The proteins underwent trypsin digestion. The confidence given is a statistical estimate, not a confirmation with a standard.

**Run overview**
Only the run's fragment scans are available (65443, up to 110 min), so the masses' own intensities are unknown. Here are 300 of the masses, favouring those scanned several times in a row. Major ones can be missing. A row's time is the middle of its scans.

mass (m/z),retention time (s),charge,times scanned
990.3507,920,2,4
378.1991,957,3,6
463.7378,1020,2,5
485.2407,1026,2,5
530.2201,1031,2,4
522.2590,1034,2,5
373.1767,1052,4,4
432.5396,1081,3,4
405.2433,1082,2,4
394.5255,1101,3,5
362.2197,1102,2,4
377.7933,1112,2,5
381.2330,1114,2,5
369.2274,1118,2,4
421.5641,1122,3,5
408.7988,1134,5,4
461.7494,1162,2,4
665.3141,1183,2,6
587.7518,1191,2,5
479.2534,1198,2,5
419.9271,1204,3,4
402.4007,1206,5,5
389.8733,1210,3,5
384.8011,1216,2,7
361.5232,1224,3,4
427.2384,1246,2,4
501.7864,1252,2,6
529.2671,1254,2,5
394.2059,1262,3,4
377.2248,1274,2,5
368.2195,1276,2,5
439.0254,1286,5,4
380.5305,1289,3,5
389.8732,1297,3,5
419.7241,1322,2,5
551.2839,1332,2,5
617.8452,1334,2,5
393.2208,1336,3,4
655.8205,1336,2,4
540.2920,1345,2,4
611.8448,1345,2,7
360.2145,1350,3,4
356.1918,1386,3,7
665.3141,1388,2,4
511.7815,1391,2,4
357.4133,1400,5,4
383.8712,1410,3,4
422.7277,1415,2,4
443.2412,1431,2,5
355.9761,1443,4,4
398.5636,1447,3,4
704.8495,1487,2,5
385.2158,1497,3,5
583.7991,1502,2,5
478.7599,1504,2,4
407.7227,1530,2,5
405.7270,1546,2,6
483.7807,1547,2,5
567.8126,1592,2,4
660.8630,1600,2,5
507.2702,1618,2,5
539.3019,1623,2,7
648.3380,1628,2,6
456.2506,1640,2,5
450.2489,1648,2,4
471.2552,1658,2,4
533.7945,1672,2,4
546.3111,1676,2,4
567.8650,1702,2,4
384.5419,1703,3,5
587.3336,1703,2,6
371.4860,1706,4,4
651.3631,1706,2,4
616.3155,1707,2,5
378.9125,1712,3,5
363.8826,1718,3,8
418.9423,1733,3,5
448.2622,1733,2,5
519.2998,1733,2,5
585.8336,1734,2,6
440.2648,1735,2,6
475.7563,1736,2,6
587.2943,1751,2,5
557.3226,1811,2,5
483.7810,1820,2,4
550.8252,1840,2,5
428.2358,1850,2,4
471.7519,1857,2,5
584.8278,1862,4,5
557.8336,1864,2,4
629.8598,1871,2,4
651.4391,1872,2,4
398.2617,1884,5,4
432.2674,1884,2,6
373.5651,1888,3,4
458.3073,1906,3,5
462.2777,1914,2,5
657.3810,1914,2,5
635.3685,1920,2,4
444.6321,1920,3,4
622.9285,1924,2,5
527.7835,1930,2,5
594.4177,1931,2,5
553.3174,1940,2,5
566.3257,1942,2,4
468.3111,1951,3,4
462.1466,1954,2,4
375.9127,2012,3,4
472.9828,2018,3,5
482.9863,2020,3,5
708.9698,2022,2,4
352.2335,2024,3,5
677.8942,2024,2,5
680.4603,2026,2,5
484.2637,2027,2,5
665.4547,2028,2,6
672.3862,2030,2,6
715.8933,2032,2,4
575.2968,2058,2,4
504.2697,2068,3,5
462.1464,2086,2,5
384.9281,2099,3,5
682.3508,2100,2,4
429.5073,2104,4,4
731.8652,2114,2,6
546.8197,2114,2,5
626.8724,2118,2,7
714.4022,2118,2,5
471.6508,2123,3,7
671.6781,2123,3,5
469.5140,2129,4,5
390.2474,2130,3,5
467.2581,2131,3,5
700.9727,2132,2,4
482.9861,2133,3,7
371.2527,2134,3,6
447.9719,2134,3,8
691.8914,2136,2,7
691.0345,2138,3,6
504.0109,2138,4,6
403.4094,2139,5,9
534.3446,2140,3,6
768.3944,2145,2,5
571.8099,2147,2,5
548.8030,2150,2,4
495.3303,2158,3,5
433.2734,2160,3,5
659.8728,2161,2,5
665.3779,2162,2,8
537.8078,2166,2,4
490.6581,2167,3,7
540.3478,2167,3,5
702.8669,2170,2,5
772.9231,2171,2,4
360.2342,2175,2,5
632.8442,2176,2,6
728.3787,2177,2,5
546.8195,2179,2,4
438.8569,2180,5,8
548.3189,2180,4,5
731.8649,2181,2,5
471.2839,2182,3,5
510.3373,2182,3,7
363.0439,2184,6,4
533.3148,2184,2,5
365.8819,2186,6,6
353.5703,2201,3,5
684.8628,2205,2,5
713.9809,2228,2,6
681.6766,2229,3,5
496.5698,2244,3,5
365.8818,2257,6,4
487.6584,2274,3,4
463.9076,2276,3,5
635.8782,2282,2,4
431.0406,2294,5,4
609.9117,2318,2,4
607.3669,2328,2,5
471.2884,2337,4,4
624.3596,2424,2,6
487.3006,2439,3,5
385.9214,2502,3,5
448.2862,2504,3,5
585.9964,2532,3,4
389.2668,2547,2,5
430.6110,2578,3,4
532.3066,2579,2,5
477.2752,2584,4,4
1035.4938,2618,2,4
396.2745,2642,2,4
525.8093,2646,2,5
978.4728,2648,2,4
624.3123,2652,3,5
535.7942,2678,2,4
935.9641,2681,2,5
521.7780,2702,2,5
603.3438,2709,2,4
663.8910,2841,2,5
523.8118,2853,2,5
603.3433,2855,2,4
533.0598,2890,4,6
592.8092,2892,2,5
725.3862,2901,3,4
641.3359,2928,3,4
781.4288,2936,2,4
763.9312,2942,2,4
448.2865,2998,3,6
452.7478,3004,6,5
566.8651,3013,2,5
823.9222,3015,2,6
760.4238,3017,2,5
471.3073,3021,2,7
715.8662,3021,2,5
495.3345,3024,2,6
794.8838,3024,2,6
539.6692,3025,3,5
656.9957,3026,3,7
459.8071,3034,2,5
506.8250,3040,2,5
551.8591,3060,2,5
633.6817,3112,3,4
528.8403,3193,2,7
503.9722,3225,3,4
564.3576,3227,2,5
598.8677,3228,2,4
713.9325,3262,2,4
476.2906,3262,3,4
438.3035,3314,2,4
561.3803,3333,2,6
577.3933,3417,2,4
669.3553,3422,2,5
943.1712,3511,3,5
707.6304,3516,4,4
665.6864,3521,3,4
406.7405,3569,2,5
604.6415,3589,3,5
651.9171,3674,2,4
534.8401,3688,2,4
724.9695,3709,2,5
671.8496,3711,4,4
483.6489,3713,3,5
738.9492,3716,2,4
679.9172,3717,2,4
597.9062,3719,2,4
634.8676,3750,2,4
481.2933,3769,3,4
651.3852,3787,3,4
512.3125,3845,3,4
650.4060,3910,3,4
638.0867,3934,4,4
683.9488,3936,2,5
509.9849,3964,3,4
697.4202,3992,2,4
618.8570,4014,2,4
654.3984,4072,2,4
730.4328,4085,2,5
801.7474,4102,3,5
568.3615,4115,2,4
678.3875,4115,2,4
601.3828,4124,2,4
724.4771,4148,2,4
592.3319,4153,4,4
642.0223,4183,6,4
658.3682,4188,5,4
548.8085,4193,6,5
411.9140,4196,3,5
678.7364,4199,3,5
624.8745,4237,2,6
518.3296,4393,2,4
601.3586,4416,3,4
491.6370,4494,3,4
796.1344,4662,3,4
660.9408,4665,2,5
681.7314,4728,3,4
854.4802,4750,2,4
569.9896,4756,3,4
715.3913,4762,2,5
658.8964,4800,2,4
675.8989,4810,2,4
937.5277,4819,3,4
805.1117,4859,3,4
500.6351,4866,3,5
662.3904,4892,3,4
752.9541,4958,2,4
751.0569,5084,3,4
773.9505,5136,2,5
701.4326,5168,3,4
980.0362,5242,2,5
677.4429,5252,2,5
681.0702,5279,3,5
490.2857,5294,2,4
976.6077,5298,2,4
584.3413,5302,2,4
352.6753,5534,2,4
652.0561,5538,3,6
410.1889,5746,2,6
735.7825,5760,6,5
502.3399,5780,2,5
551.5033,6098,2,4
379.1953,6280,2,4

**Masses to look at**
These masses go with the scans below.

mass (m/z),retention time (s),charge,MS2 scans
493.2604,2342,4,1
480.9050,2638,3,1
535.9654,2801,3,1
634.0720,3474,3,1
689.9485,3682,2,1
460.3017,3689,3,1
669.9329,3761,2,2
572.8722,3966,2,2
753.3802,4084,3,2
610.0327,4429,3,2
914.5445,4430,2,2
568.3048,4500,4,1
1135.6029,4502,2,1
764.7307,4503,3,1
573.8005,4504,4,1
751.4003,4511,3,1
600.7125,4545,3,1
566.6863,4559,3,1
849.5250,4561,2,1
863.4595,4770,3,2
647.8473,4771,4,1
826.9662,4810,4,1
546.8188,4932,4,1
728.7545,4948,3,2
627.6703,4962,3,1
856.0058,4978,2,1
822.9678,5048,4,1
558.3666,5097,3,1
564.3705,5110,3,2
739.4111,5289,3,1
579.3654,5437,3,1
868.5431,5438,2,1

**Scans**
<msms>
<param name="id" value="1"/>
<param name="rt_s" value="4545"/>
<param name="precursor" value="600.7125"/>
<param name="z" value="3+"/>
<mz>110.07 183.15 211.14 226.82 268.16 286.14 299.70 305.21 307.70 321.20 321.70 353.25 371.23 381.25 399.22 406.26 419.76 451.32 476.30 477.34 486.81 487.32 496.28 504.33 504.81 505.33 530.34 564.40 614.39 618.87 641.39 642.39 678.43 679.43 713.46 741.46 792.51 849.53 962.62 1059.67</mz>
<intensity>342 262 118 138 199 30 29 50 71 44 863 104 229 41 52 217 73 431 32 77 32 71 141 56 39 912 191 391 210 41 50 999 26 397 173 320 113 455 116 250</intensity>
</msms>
Best hit: (+304.21)-TVHVPLGLDLK(+304.21) [secure]
Fragment annotation: 110.07: imm. H | 183.15: int. PL-28 | 211.14: int. PL | 268.16: int. PLG | 286.14: int. GLD | 305.21: cleaved tag | 321.70: b3^2+ | 371.23: b4^2+ | 381.25: int. PLGL | 399.22: int. LGLD | 406.26: b1 | 419.76: b5^2+ | 451.32: y1 | 476.30: b6^2+ | 477.34: a2 | 487.32: b2-18 | 496.28: int. PLGLD | 504.81: b7^2+ | 505.33: b2 | 530.34: y7^2+ | 564.40: y2 | 614.39: a3 | 618.87: b9^2+ | 642.39: b3 | 679.43: y3 | 713.46: a4 | 741.46: b4 | 792.51: y4 | 849.53: y5 | 962.62: y6 | 1059.67: y7

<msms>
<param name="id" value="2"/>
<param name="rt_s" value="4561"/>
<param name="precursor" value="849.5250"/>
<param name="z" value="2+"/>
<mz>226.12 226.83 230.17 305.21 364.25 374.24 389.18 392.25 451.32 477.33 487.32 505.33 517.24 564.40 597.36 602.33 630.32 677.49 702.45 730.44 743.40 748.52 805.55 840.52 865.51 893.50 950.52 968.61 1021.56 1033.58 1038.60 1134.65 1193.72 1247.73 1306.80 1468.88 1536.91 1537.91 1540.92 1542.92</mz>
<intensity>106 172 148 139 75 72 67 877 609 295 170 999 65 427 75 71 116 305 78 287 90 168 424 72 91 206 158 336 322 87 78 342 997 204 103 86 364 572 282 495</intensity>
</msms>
Best hit: (+304.21)-SLPQYGALLK(+304.21) [secure]
Fragment annotation: 226.12: int. PQ | 305.21: cleaved tag | 364.25: a1 | 389.18: int. PQY | 392.25: b1 | 451.32: y1 | 477.33: a2 | 487.32: b2-18 | 505.33: b2 | 517.24: int. PQYGA | 564.40: y2 | 597.36: y8^2+ | 630.32: int. PQYGAL | 677.49: y3 | 702.45: a4 | 730.44: b4 | 748.52: y4 | 805.55: y5 | 840.52: precursor-18^2+ | 865.51: a5 | 893.50: b5 | 950.52: b6 | 968.61: y6 | 1021.56: b7 | 1134.65: b8 | 1193.72: y8 | 1247.73: b9 | 1306.80: y9

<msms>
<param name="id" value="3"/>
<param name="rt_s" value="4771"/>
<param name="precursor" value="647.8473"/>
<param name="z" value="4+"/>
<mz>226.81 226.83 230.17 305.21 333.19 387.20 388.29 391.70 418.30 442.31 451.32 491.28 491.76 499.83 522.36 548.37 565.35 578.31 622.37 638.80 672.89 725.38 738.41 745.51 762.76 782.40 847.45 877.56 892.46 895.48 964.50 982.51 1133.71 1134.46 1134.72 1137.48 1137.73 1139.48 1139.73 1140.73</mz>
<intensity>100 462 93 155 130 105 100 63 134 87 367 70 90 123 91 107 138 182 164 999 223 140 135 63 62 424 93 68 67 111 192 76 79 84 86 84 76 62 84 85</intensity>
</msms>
Best hit: (+304.21)-ADSFGLSMMTNMDK(+304.21)K(+304.21) [secure]
Fragment annotation: 305.21: cleaved tag | 442.31: y2^2+ | 451.32: y1 | 491.28: b2 | 499.83: y3^2+ | 565.35: y4^2+ | 578.31: b3 | 622.37: y5^2+ | 672.89: y6^2+ | 725.38: b4 | 738.41: y7^2+ | 782.40: b5 | 847.45: y9^2+ | 895.48: b6 | 964.50: b7-18 | 982.51: b7

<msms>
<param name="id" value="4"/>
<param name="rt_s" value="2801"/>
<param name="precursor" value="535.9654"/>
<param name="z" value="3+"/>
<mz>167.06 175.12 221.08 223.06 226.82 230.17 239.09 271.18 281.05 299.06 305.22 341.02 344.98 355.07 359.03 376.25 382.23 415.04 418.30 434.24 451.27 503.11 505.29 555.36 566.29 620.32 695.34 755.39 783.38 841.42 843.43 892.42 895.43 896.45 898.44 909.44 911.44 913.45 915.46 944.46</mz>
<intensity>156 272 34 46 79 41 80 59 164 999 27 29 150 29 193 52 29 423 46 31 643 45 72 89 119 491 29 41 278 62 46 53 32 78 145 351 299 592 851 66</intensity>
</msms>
Best hit: (+304.21)-IHHAYLFSGTR [probable]
Fragment annotation: 175.12: y1 | 305.22: cleaved tag | 382.23: b4^2+ | 418.30: b1 | 555.36: b2 | 843.43: y7

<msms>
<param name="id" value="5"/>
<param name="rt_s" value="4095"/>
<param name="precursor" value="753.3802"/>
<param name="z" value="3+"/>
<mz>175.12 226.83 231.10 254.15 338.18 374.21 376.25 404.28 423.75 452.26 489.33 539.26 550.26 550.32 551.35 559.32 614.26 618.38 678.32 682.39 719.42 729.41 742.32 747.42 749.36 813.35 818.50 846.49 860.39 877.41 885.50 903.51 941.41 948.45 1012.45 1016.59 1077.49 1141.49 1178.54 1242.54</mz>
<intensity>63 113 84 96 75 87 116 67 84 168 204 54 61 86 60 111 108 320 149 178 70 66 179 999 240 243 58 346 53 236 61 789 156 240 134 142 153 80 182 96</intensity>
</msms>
Best hit: (+304.21)-ALEEVGLTEAQAQEM(+15.99)YR [secure]
Fragment annotation: 175.12: y1 | 231.10: int. TE | 338.18: y2 | 376.25: b1 | 489.33: b2 | 550.26: y4-64 | 614.26: y4 | 618.38: b3 | 678.32: y11^2+ | 719.42: a4 | 729.41: b4-18 | 742.32: y5 | 747.42: b4 | 749.36: y6-64 | 813.35: y6 | 818.50: a5 | 846.49: b5 | 877.41: y7-64 | 885.50: b6-18 | 903.51: b6 | 941.41: y7 | 948.45: y8-64 | 1012.45: y8 | 1016.59: b7 | 1077.49: y9-64 | 1141.49: y9 | 1178.54: y10-64 | 1242.54: y10

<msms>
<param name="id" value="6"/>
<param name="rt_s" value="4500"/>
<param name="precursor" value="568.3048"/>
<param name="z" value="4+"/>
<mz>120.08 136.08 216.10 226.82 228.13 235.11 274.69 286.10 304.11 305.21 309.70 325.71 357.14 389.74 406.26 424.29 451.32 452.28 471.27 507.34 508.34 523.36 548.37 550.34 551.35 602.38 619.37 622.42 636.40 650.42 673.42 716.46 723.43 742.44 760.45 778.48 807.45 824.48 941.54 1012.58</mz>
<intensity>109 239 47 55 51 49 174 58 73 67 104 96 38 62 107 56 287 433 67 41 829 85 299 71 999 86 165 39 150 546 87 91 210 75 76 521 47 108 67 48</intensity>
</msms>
Best hit: (+304.21)-FVVQYATDSMTSQGK(+304.21) [secure]
Fragment annotation: 120.08: imm. F | 136.08: imm. Y | 216.10: int. SQ | 228.13: int. VQ | 235.11: int. YA | 286.10: int. TDS-18 | 304.11: int. TDS | 305.21: cleaved tag | 424.29: a1 | 451.32: y1 | 452.28: b1 | 508.34: y2 | 523.36: a2 | 551.35: b2 | 619.37: y3-17 | 622.42: a3 | 636.40: y3 | 650.42: b3 | 723.43: y4 | 778.48: b4 | 807.45: y5-17 | 824.48: y5 | 941.54: b5 | 1012.58: b6
Likely interfering peptide: (+304.21)-TPVASFQGGFASVPAPK(+304.21)/4 at m/z 568.08, with 548.37: y2 | 602.38: b3 | 673.42: b4 | 716.46: y4 | 760.45: b5

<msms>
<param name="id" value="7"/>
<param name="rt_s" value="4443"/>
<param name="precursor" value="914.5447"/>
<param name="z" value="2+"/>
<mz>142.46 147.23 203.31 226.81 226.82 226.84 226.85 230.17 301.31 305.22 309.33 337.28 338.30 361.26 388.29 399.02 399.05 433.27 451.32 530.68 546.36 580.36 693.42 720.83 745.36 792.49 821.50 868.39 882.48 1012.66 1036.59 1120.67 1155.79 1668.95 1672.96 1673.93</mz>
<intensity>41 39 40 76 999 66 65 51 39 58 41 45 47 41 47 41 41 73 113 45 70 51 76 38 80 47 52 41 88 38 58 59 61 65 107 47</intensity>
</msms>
Best hit: (+304.21)-QLFVNTLQEK(+304.21) [secure]
Fragment annotation: 305.22: cleaved tag | 433.27: b1 | 451.32: y1 | 546.36: b2 | 580.36: y2 | 693.42: b3 | 792.49: b4 | 821.50: y4 | 1036.59: y6 | 1120.67: b7

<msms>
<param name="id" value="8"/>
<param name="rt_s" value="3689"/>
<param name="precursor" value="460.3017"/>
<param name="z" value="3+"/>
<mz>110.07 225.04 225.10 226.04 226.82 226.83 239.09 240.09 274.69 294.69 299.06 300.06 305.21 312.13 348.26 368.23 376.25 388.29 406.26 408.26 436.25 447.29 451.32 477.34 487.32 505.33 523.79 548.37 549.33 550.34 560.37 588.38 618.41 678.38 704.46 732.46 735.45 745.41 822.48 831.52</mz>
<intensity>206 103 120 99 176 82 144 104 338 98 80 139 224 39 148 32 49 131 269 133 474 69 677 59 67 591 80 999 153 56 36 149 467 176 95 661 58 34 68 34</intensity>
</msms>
Best hit: (+304.21)-TVLNVPK(+304.21) [secure]
Fragment annotation: 274.69: y2^2+ | 305.21: cleaved tag | 406.26: b1 | 451.32: y1 | 477.34: a2 | 487.32: y6^2+ | 505.33: b2 | 548.37: y2 | 618.41: b3 | 704.46: a4 | 732.46: b4 | 831.52: b5

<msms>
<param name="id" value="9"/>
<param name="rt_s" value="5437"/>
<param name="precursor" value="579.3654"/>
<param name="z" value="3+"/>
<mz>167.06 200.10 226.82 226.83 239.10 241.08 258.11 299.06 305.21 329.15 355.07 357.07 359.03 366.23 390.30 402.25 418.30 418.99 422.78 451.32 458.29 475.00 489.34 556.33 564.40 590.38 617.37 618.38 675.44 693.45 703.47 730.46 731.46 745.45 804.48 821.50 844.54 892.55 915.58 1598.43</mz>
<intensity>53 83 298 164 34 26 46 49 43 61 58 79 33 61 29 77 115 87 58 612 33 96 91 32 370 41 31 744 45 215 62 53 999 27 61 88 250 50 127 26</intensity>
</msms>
Best hit: (+304.21)-LAELLAQELK(+304.21) [secure]
Fragment annotation: 200.10: int. AQ | 258.11: int. QE | 305.21: cleaved tag | 329.15: int. AQE | 390.30: a1 | 402.25: y4-18^2+ | 418.30: b1 | 451.32: y1 | 489.34: b2 | 564.40: y2 | 590.38: a3 | 618.38: b3 | 675.44: y3-18 | 693.45: y3 | 703.47: a4 | 731.46: b4 | 804.48: y4-17 | 821.50: y4 | 844.54: b5 | 892.55: y5 | 915.58: b6

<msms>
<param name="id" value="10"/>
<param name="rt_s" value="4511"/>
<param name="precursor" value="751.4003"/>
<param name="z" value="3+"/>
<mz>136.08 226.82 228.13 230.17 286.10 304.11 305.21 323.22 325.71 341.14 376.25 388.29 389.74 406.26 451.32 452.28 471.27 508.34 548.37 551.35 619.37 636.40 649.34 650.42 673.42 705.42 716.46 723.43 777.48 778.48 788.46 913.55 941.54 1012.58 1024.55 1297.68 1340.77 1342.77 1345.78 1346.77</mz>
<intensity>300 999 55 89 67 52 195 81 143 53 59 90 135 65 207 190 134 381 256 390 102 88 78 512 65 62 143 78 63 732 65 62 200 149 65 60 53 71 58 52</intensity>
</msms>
Best hit: (+304.21)-FVVQYATDS(-18.01)MTSQGK(+304.21) [outside chance]; alternatively (+304.21)-FVVQYATDSMT(-18.01)SQGK(+304.21) [outside chance]; alternatively (+304.21)-FVVQYATD(-18.01)SMTSQGK(+304.21) [outside chance]; alternatively (+304.21)-FVVQYAT(-18.01)DSMTSQGK(+304.21) [outside chance]
Fragment annotation (best match): 136.08: imm. Y | 228.13: int. VQ | 286.10: int. TDS(-18.01) | 305.21: cleaved tag | 451.32: y1 | 452.28: b1 | 508.34: y2 | 551.35: b2 | 619.37: y3-17 | 636.40: y3 | 650.42: b3 | 705.42: y4-18 | 723.43: y4 | 778.48: b4 | 913.55: a5 | 941.54: b5 | 1012.58: b6 | 1024.55: y7 | 1297.68: b9

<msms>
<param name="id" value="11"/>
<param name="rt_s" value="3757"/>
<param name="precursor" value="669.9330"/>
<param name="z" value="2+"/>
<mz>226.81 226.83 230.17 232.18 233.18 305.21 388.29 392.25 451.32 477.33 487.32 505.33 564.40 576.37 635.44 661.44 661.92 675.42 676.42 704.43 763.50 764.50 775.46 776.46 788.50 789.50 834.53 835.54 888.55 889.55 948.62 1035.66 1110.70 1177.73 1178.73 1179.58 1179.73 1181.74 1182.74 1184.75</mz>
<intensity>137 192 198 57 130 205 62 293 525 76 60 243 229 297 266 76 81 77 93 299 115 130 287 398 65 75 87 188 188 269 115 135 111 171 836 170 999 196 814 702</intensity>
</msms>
Best hit: (+304.21)-SLAQALK(+304.21) [secure]
Fragment annotation: 305.21: cleaved tag | 392.25: b1 | 451.32: y1 | 477.33: a2 | 487.32: b2-18 | 505.33: b2 | 564.40: y2 | 576.37: b3 | 635.44: y3 | 704.43: b4 | 763.50: y4 | 775.46: b5 | 834.53: y5 | 888.55: b6

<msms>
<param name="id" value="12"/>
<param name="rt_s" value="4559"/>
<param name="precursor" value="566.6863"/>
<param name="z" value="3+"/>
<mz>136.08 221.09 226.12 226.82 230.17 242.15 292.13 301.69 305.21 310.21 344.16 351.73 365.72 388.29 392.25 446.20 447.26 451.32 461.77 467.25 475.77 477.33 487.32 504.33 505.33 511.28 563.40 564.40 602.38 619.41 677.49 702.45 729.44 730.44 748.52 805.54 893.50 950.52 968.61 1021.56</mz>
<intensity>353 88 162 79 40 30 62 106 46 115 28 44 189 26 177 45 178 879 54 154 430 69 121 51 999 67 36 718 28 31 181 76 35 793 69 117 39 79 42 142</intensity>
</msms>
Same neutral mass as scan 2, at another charge and at about the same time. The peaks in common include scan 2's b6, b7, y1, y2, y3, y4, y5 and y6.
Best hit: (+304.21)-SLPQYGALLK(+304.21) [secure]
Fragment annotation: 136.08: imm. Y | 221.09: int. YG | 226.12: int. PQ | 242.15: int. GAL | 292.13: int. QY | 305.21: cleaved tag | 392.25: b1 | 446.20: int. PQYG | 451.32: y1 | 477.33: a2 | 487.32: b2-18 | 505.33: b2 | 564.40: y2 | 602.38: b3 | 677.49: y3 | 702.45: a4 | 730.44: b4 | 748.52: y4 | 805.54: y5 | 893.50: b5 | 950.52: b6 | 968.61: y6 | 1021.56: b7

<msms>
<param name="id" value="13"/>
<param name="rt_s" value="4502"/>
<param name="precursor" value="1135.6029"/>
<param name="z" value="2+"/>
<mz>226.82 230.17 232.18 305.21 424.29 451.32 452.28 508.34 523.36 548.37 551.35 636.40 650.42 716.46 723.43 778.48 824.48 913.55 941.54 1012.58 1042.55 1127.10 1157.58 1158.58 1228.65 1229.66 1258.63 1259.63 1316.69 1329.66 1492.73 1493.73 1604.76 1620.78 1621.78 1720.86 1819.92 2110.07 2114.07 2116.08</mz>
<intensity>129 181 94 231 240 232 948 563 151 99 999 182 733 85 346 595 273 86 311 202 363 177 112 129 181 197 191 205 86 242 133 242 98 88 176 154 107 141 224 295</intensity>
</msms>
Same neutral mass as scan 6, in a different charge state and at about the same time. Recurring here: that scan's b4, b5, b6, y1, y2, y3, y4 and y5.
Best hit: (+304.21)-FVVQYATDSMTSQGK(+304.21) [secure]
Fragment annotation: 305.21: cleaved tag | 424.29: a1 | 451.32: y1 | 452.28: b1 | 508.34: y2 | 523.36: a2 | 551.35: b2 | 636.40: y3 | 650.42: b3 | 723.43: y4 | 778.48: b4 | 824.48: y5 | 913.55: a5 | 941.54: b5 | 1012.58: b6 | 1042.55: y7 | 1127.10: precursor-17^2+ | 1157.58: y8 | 1158.58: y8 13C | 1228.65: b8 | 1229.66: b8 13C | 1258.63: y9 | 1259.63: y9 13C | 1329.66: y10 | 1492.73: y11 | 1620.78: y12

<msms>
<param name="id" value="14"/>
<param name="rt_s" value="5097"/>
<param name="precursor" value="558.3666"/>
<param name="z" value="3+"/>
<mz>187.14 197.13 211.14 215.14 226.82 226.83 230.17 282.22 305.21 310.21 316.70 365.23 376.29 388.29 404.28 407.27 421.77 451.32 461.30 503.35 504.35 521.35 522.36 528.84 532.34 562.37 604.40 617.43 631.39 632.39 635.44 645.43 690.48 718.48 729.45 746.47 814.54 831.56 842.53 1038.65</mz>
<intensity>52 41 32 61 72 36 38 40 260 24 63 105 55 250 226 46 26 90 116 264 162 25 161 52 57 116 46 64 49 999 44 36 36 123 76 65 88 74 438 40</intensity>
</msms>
Best hit: (+304.21)-VVEPLIT(-18.01)LAK(+304.21) [probable]
Fragment annotation: 197.13: int. IT(-18.01) | 211.14: int. PL | 305.21: cleaved tag | 310.21: int. LIT(-18.01) | 376.29: a1 | 404.28: b1 | 407.27: int. PLIT(-18.01) | 451.32: y1 | 503.35: b2 | 504.35: y2-18 | 521.35: y7^2+ | 522.36: y2 | 604.40: a3 | 617.43: y3-18 | 632.39: b3 | 635.44: y3 | 718.48: y4 | 729.45: b4 | 814.54: y5-17 | 831.56: y5 | 842.53: b5 | 1038.65: b7

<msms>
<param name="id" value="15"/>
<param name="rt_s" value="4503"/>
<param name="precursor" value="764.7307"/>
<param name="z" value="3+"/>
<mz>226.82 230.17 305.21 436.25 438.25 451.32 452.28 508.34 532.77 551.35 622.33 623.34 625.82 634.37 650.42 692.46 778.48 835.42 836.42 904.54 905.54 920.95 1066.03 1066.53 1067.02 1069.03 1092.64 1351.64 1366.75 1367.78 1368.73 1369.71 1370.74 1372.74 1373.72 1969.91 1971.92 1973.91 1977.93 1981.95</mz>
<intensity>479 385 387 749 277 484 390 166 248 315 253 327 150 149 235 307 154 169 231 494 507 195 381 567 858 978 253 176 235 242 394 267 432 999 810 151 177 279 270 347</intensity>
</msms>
Best hit: (+304.21)-FVVQYATDSMTSQGK(+304.21), carrying a sodium ion in place of a proton (+21.982 Da) at an undetermined site [uncertain]
Fragment annotation: 305.21: cleaved tag | 451.32: y1 | 452.28: b1 | 508.34: y2 | 551.35: b2 | 650.42: b3 | 778.48: b4 | 920.95: y14^2+ | 1351.64: y10

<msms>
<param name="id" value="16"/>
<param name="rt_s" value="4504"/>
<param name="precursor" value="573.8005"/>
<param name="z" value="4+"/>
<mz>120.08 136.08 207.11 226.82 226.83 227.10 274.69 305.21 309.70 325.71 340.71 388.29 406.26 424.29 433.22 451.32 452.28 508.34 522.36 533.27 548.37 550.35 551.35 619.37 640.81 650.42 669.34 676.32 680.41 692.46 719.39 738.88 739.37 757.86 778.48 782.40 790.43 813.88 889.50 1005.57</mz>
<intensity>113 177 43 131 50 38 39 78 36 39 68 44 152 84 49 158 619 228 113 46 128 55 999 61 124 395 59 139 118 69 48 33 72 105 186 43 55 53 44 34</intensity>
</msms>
Relative to scan 13, this peptide measures about 21.98 Da heavier. Recurring here: scan 13's b1, b2, b3, b4, y1 and y2.
Best hit: (+304.21)-FVVQYATDSMTSQGK(+304.21) and a sodium ion in place of a proton (+21.982 Da), position not fixed by the fragments [probable]
Fragment annotation: 120.08: imm. F | 136.08: imm. Y | 305.21: cleaved tag | 424.29: a1 | 451.32: y1 | 452.28: b1 | 508.34: y2 | 551.35: b2 | 619.37: y3-17 | 640.81: y9^2+ | 650.42: b3 | 676.32: y10^2+ | 757.86: y11^2+ | 778.48: b4

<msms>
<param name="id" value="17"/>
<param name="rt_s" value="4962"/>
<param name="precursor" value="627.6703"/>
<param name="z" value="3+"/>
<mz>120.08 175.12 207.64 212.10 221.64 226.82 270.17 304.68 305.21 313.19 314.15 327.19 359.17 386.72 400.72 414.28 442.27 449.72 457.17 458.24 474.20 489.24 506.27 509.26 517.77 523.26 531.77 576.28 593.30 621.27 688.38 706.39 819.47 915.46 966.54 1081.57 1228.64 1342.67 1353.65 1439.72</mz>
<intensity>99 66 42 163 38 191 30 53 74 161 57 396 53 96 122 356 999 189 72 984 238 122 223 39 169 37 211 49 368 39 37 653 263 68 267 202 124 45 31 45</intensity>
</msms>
Best hit: (+304.21)-HPNFDFILSPSFR [secure]
Fragment annotation: 120.08: imm. F | 175.12: y1 | 212.10: int. PN | 221.64: b1^2+ | 270.17: b2^2+ | 305.21: cleaved tag | 327.19: b3^2+ | 359.17: int. PNF | 400.72: b4^2+ | 414.28: a1 | 442.27: b1 | 449.72: b5-17^2+ | 458.24: b5^2+ | 474.20: int. PNFD | 489.24: y4-17 | 506.27: y4 | 523.26: b6-17^2+ | 531.77: b6^2+ | 576.28: y5-17 | 593.30: y5 | 621.27: int. PNFDF | 706.39: y6 | 819.47: y7 | 915.46: b5 | 966.54: y8 | 1081.57: y9 | 1228.64: y10 | 1342.67: y11 | 1439.72: y12

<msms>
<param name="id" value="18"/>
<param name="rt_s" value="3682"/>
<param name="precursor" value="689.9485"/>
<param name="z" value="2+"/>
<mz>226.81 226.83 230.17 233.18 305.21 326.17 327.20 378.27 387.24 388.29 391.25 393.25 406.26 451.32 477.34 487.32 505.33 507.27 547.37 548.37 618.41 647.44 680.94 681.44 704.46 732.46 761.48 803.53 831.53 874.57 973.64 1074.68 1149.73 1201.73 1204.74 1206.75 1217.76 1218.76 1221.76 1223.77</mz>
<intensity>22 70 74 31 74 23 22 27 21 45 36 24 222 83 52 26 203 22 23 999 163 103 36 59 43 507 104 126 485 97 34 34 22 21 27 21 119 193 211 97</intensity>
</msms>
Same neutral mass as scan 8, in a different charge state and at about the same time. The peaks in common include scan 8's b1, b2, b3, b4, b5, y1, y2 and y6^2+.
Best hit: (+304.21)-TVLNVPK(+304.21) [secure]
Fragment annotation: 305.21: cleaved tag | 327.20: int. VLN | 378.27: a1 | 406.26: b1 | 451.32: y1 | 477.34: a2 | 487.32: y6^2+ | 505.33: b2 | 548.37: y2 | 618.41: b3 | 647.44: y3 | 680.94: precursor-18^2+ | 681.44: precursor-17^2+ | 704.46: a4 | 732.46: b4 | 761.48: y4 | 803.53: a5 | 831.53: b5 | 874.57: y5 | 973.64: y6

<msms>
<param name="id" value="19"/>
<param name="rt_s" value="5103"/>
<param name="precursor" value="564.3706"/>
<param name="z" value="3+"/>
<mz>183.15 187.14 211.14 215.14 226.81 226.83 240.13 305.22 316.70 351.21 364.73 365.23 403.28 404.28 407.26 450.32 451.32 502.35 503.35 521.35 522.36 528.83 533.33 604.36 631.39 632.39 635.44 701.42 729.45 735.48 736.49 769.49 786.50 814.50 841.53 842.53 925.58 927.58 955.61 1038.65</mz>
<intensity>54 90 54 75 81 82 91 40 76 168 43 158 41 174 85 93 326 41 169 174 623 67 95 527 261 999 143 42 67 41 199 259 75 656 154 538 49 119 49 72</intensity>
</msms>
Compared with scan 14, this peptide measures about 18.01 Da heavier. The peaks in common include that scan's b1, b2, b3, b4, b5, y1, y2 and y3. Shifted by that mass: scan 14's y4 to 736.49.
Best hit: (+304.21)-VVEPLITLAK(+304.21) [secure]
Fragment annotation: 183.15: int. PL-28 | 187.14: int. IT-28 | 211.14: int. PL | 215.14: int. IT | 305.22: cleaved tag | 404.28: b1 | 451.32: y1 | 503.35: b2 | 521.35: y7-18^2+ | 522.36: y2 | 632.39: b3 | 635.44: y3 | 729.45: b4 | 736.49: y4 | 842.53: b5 | 955.61: b6 | 1038.65: b7-18

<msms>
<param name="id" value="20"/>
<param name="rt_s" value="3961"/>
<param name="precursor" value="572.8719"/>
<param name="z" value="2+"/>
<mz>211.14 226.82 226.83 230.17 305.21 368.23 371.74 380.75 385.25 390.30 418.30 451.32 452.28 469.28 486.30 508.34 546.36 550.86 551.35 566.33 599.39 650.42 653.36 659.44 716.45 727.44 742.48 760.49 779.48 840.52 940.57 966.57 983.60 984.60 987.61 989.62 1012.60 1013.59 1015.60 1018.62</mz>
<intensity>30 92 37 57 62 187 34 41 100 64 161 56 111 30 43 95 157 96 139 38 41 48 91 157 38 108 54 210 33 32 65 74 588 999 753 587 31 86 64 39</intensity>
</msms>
Best hit: (+304.21)-IQLTPLR [probable]
Fragment annotation: 305.21: cleaved tag | 368.23: y3-17 | 385.25: y3 | 390.30: a1 | 418.30: b1 | 469.28: y4-17 | 486.30: y4 | 546.36: b2 | 599.39: y5 | 659.44: b3 | 727.44: y6 | 742.48: b4-18 | 760.49: b4

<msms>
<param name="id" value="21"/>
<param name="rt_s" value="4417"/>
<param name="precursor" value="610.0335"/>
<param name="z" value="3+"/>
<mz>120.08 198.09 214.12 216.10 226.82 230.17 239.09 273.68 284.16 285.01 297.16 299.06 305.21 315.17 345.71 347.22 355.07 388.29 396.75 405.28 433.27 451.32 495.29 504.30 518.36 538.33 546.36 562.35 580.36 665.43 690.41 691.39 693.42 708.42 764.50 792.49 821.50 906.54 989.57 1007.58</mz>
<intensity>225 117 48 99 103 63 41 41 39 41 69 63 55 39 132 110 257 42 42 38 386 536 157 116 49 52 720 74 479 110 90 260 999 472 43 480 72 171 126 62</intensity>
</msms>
The same neutral mass as scan 7, at another charge and at about the same time. Shared peaks include that scan's b1, b2, b3, b4, y1, y2 and y4.
Best hit: (+304.21)-QLFVNTLQEK(+304.21) [secure]
Fragment annotation: 120.08: imm. F | 198.09: int. NT-18 | 214.12: int. VN | 216.10: int. NT | 297.16: int. VNT-18 | 305.21: cleaved tag | 315.17: int. VNT | 345.71: y3-18^2+ | 405.28: a1 | 433.27: b1 | 451.32: y1 | 518.36: a2 | 546.36: b2 | 562.35: y2-18 | 580.36: y2 | 665.43: a3 | 690.41: y3-18 | 691.39: y3-17 | 693.42: b3 | 708.42: y3 | 764.50: a4 | 792.49: b4 | 821.50: y4 | 906.54: b5 | 989.57: b6-18 | 1007.58: b6

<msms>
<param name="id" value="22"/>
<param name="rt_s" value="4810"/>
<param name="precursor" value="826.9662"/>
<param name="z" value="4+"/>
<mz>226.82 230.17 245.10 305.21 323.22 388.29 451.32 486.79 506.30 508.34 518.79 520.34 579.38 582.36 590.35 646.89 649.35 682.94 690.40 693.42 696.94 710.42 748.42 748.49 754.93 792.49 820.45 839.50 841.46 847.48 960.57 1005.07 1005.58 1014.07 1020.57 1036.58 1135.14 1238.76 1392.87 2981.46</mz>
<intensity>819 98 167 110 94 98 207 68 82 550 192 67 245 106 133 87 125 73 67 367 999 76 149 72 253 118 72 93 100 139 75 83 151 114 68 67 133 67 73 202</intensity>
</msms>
Best hit: (+304.21)-ETNVVLK(+304.21)PGMTFTIEPM(+15.99)VNAGK(+304.21) [secure]
Fragment annotation: 245.10: int. PM(+15.99) | 305.21: cleaved tag | 451.32: y1 | 486.79: y7-64^2+ | 508.34: y2 | 518.79: y7^2+ | 579.38: y3 | 649.35: b3 | 693.42: y4 | 696.94: b7^2+ | 748.42: b4 | 792.49: y5 | 839.50: b10^2+ | 847.48: b5 | 960.57: b6 | 1005.07: b13-18^2+ | 1005.58: b13-18^2+ 13C | 1014.07: b13^2+ | 1036.58: y7 | 1135.14: b15^2+ | 1392.87: b7

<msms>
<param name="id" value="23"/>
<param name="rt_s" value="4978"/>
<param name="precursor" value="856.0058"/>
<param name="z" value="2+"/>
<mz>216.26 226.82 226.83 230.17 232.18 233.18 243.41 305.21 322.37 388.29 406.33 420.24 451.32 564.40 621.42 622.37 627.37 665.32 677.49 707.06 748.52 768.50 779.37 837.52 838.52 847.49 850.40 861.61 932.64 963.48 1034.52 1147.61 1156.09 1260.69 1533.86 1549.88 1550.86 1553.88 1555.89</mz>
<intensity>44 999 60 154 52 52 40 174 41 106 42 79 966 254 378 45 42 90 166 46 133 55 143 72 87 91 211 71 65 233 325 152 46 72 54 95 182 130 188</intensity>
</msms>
Best hit: (+304.21)-DMNNALALLK(+304.21) [secure]
Fragment annotation: 305.21: cleaved tag | 420.24: b1 | 451.32: y1 | 564.40: y2 | 665.32: b3 | 677.49: y3 | 748.52: y4 | 779.37: b4 | 847.49: precursor-17^2+ | 850.40: b5 | 861.61: y5 | 932.64: y6 | 963.48: b6 | 1034.52: b7 | 1147.61: b8 | 1260.69: b9

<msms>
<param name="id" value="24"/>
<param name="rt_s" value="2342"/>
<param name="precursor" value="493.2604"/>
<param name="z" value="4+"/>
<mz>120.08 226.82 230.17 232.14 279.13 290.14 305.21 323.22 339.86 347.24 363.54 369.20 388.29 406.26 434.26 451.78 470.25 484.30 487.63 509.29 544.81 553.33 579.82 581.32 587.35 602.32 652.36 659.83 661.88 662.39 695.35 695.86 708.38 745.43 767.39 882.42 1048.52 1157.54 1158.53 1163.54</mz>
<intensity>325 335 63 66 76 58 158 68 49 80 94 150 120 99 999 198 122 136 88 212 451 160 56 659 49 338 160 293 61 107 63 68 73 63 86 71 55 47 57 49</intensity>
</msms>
Best hit: (+304.21)-EFADN(+0.98)ADK(+304.21)THGR [secure]
Fragment annotation: 120.08: imm. F | 232.14: y2 | 305.21: cleaved tag | 339.86: y6^3+ | 363.54: y7^3+ | 369.20: y3 | 406.26: a1 | 434.26: b1 | 451.78: y5^2+ | 470.25: y4 | 509.29: y6^2+ | 544.81: y7^2+ | 553.33: a2 | 581.32: b2 | 602.32: y8^2+ | 652.36: b3 | 659.83: y9^2+ | 695.35: y10^2+ | 695.86: y10^2+ 13C | 767.39: b4 | 882.42: b5

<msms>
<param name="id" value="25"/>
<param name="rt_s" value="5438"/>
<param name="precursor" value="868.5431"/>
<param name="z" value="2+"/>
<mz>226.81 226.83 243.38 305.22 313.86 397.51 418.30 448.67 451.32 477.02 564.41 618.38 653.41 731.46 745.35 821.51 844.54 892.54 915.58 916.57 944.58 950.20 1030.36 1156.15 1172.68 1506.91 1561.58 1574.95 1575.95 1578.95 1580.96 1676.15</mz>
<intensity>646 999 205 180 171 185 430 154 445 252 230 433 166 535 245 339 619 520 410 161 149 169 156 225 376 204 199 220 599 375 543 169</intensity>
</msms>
The same neutral mass as scan 9, at another charge and at about the same time. Shared peaks include scan 9's b3, b4, b5, b6, y1, y2, y4 and y5.
Best hit: (+304.21)-LAELLAQELK(+304.21) [secure]
Fragment annotation: 305.22: cleaved tag | 418.30: b1 | 451.32: y1 | 564.41: y2 | 618.38: b3 | 731.46: b4 | 821.51: y4 | 844.54: b5 | 892.54: y5 | 915.58: b6 | 1172.68: b8

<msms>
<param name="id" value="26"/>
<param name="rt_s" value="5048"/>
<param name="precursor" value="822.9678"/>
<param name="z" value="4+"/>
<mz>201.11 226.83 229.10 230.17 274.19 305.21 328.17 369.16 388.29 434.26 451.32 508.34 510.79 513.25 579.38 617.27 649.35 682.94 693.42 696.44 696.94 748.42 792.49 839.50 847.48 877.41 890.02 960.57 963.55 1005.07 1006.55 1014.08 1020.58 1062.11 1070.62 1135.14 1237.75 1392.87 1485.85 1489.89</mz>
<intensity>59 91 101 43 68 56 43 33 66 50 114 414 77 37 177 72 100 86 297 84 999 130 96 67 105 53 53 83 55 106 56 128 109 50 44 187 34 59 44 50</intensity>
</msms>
Against scan 22, the neutral mass is about 15.99 Da lighter. Shared peaks include that scan's b10^2+, b13^2+, b15^2+, y1, y2, y3, y4 and y5. Moved by the same mass, divided by the ion's charge: that scan's y7 to 1020.58, y7^2+ to 510.79.
Best hit: (+304.21)-ETNVVLK(+304.21)PGMTFTIEPMVNAGK(+304.21) [secure]
Fragment annotation: 201.11: int. PM-28 | 229.10: int. PM | 305.21: cleaved tag | 328.17: int. PMV | 434.26: b1 | 451.32: y1 | 508.34: y2 | 510.79: y7^2+ | 513.25: int. PMVNA | 579.38: y3 | 649.35: b3 | 693.42: y4 | 696.94: b7^2+ | 748.42: b4 | 792.49: y5 | 839.50: b10^2+ | 847.48: b5 | 890.02: b11^2+ | 960.57: b6 | 963.55: b12^2+ | 1005.07: b13-18^2+ | 1014.08: b13^2+ | 1020.58: y7 | 1062.11: b14-17^2+ | 1070.62: b14^2+ | 1135.14: b15^2+ | 1392.87: b7

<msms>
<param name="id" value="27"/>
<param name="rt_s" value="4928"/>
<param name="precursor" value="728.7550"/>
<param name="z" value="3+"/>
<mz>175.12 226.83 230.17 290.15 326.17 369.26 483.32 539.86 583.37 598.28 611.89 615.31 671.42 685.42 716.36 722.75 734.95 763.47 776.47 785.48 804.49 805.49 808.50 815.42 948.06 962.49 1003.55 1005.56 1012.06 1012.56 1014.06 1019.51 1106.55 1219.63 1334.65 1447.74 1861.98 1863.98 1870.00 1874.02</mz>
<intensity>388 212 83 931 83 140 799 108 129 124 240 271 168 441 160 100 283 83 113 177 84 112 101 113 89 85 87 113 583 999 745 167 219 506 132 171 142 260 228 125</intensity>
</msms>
Best hit: (+304.21)-K(+304.21)LDLSGFVTPLDDR [secure]
Fragment annotation: 175.12: y1 | 290.15: y2 | 326.17: int. PLD | 369.26: b1^2+ | 483.32: b3^2+ | 539.86: b4^2+ | 583.37: b5^2+ | 598.28: y5-17 | 611.89: b6^2+ | 615.31: y5 | 685.42: b7^2+ | 716.36: y6 | 722.75: precursor-18^3+ | 734.95: b8^2+ | 776.47: b9-18^2+ | 785.48: b9^2+ | 815.42: y7 | 948.06: b12^2+ | 962.49: y8 | 1019.51: y9 | 1106.55: y10 | 1219.63: y11 | 1334.65: y12 | 1447.74: y13

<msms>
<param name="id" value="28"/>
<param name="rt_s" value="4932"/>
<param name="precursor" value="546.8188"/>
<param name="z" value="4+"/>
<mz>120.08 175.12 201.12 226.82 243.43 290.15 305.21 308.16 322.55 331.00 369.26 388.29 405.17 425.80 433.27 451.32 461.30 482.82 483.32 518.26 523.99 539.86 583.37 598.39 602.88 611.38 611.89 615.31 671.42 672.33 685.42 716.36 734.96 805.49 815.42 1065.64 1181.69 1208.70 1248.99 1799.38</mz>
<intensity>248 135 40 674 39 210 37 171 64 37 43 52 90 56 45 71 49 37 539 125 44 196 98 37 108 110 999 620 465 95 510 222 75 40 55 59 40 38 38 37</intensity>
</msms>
Same neutral mass as scan 27, in a different charge state and at about the same time. The peaks in common include scan 27's b6^2+, b7^2+, b8^2+, y1, y2, y5, y6 and y7.
Best hit: (+304.21)-K(+304.21)LDLSGFVTPLDDR [secure]
Fragment annotation: 120.08: imm. F | 175.12: y1 | 201.12: int. LS | 290.15: y2 | 305.21: cleaved tag | 308.16: y5^2+ | 369.26: b1^2+ | 405.17: y3 | 425.80: b2^2+ | 483.32: b3^2+ | 518.26: y4 | 539.86: b4^2+ | 583.37: b5^2+ | 602.88: b6-18^2+ | 611.89: b6^2+ | 615.31: y5 | 685.42: b7^2+ | 716.36: y6 | 734.96: b8^2+ | 815.42: y7

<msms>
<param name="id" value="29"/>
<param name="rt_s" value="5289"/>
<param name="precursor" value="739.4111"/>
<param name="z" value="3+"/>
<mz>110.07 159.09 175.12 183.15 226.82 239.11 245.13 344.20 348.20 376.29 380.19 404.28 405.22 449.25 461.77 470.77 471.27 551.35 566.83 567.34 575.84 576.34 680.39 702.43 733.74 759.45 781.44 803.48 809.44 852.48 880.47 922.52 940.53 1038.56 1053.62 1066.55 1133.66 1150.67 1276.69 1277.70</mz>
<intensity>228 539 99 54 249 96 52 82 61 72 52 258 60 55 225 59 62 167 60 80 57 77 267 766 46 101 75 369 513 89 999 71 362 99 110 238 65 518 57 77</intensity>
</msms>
Best hit: (+304.21)-VFEEAWPLHTPFVIAR [secure]
Fragment annotation: 110.07: imm. H | 159.09: imm. W | 175.12: y1 | 239.11: int. HT | 245.13: int. PF | 344.20: int. PFV | 348.20: int. PLH | 376.29: a1 | 404.28: b1 | 449.25: int. PLHT | 461.77: y8-18^2+ | 470.77: y8^2+ | 471.27: y8^2+ 13C | 551.35: b2 | 566.83: y10-18^2+ | 567.34: y10-18^2+ 13C | 575.84: y10^2+ | 576.34: y10^2+ 13C | 680.39: b3 | 702.43: y6 | 733.74: precursor-17^3+ | 781.44: a4 | 803.48: y7 | 809.44: b4 | 852.48: a5 | 880.47: b5 | 922.52: y8-18 | 940.53: y8 | 1038.56: a6 | 1053.62: y9 | 1066.55: b6 | 1150.67: y10 | 1276.69: b8 | 1277.70: b8 13C

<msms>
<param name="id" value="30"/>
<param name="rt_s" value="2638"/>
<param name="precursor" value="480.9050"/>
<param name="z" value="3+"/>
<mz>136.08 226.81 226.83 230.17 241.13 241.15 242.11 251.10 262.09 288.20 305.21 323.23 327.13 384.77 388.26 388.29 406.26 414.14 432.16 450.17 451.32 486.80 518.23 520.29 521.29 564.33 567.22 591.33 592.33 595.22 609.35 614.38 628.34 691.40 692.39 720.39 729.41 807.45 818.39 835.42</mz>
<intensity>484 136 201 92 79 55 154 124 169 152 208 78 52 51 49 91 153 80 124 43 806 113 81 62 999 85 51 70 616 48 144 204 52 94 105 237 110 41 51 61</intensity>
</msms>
Best hit: NM(+15.99)STYVDYK(+304.21) [secure]
Fragment annotation: 136.08: imm. Y | 262.09: b2 | 305.21: cleaved tag | 432.16: b4-18 | 450.17: b4 | 451.32: y1 | 595.22: b5-18 | 614.38: y2 | 729.41: y3

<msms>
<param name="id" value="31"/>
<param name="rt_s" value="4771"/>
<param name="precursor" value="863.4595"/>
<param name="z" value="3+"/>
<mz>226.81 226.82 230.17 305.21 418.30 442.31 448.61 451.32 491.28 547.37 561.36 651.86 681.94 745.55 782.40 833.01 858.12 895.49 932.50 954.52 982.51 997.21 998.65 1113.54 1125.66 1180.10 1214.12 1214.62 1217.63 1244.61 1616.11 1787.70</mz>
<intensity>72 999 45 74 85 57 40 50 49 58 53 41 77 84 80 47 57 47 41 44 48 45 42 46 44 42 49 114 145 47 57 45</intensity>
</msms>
The same neutral mass as scan 3, in a different charge state and at about the same time. The peaks in common include scan 3's b2, b5, b6, b7, y1 and y2^2+.
Best hit: (+304.21)-ADSFGLSMMTNMDK(+304.21)K(+304.21) [secure]
Fragment annotation: 305.21: cleaved tag | 442.31: y2^2+ | 451.32: y1 | 491.28: b2 | 782.40: b5 | 895.49: b6 | 932.50: y11^2+ | 954.52: a7 | 982.51: b7 | 998.65: y3 | 1113.54: b8 | 1244.61: b9

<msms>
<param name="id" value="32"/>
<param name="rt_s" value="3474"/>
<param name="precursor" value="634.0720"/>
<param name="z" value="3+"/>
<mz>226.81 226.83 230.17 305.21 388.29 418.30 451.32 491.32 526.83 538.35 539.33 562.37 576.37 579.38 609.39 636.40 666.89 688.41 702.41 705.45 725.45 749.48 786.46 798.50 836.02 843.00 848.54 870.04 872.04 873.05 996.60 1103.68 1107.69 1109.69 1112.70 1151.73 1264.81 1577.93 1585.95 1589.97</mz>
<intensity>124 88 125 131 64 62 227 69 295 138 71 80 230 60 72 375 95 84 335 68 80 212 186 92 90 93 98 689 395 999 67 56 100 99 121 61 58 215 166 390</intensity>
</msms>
Best hit: (+304.21)-SVK(+304.21)EVIGQK(+304.21) [secure]
Fragment annotation: 305.21: cleaved tag | 451.32: y1 | 491.32: b2 | 526.83: b4^2+ | 576.37: b5^2+ | 579.38: y2 | 636.40: y3 | 705.45: y7^2+ | 725.45: b8^2+ | 749.48: y4 | 1151.73: b5 | 1264.81: b6

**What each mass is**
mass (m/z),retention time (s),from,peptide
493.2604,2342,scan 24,(+304.21)-EFADN(+0.98)ADK(+304.21)THGR
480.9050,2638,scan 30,NM(+15.99)STYVDYK(+304.21)
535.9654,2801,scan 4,(+304.21)-IHHAYLFSGTR
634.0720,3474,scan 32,(+304.21)-SVK(+304.21)EVIGQK(+304.21)
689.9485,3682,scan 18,(+304.21)-TVLNVPK(+304.21)
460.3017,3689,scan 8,(+304.21)-TVLNVPK(+304.21)
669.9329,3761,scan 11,(+304.21)-SLAQALK(+304.21)
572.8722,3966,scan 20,(+304.21)-IQLTPLR
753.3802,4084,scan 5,(+304.21)-ALEEVGLTEAQAQEM(+15.99)YR
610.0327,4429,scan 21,(+304.21)-QLFVNTLQEK(+304.21)
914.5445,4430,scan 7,(+304.21)-QLFVNTLQEK(+304.21)
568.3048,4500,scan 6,(+304.21)-FVVQYATDSMTSQGK(+304.21)
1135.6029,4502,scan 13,(+304.21)-FVVQYATDSMTSQGK(+304.21)
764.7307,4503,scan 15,(+304.21)-FVVQYATDSMTSQGK(+304.21) with a sodium ion in place of a proton (+21.982 Da); the site is not settled (only a guess)
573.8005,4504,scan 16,"(+304.21)-FVVQYATDSMTSQGK(+304.21) and a sodium ion in place of a proton (+21.982 Da), position not fixed by the fragments"
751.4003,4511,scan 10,(+304.21)-FVVQYATDS(-18.01)MTSQGK(+304.21) (site uncertain)
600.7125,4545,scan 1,(+304.21)-TVHVPLGLDLK(+304.21)
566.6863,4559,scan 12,(+304.21)-SLPQYGALLK(+304.21)
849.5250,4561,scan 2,(+304.21)-SLPQYGALLK(+304.21)
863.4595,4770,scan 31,(+304.21)-ADSFGLSMMTNMDK(+304.21)K(+304.21)
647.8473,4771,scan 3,(+304.21)-ADSFGLSMMTNMDK(+304.21)K(+304.21)
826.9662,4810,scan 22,(+304.21)-ETNVVLK(+304.21)PGMTFTIEPM(+15.99)VNAGK(+304.21)
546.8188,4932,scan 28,(+304.21)-K(+304.21)LDLSGFVTPLDDR
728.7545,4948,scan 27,(+304.21)-K(+304.21)LDLSGFVTPLDDR
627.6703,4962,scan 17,(+304.21)-HPNFDFILSPSFR
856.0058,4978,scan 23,(+304.21)-DMNNALALLK(+304.21)
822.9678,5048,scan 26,(+304.21)-ETNVVLK(+304.21)PGMTFTIEPMVNAGK(+304.21)
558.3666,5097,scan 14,(+304.21)-VVEPLIT(-18.01)LAK(+304.21)
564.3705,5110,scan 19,(+304.21)-VVEPLITLAK(+304.21)
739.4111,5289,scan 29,(+304.21)-VFEEAWPLHTPFVIAR
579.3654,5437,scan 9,(+304.21)-LAELLAQELK(+304.21)
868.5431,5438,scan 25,(+304.21)-LAELLAQELK(+304.21)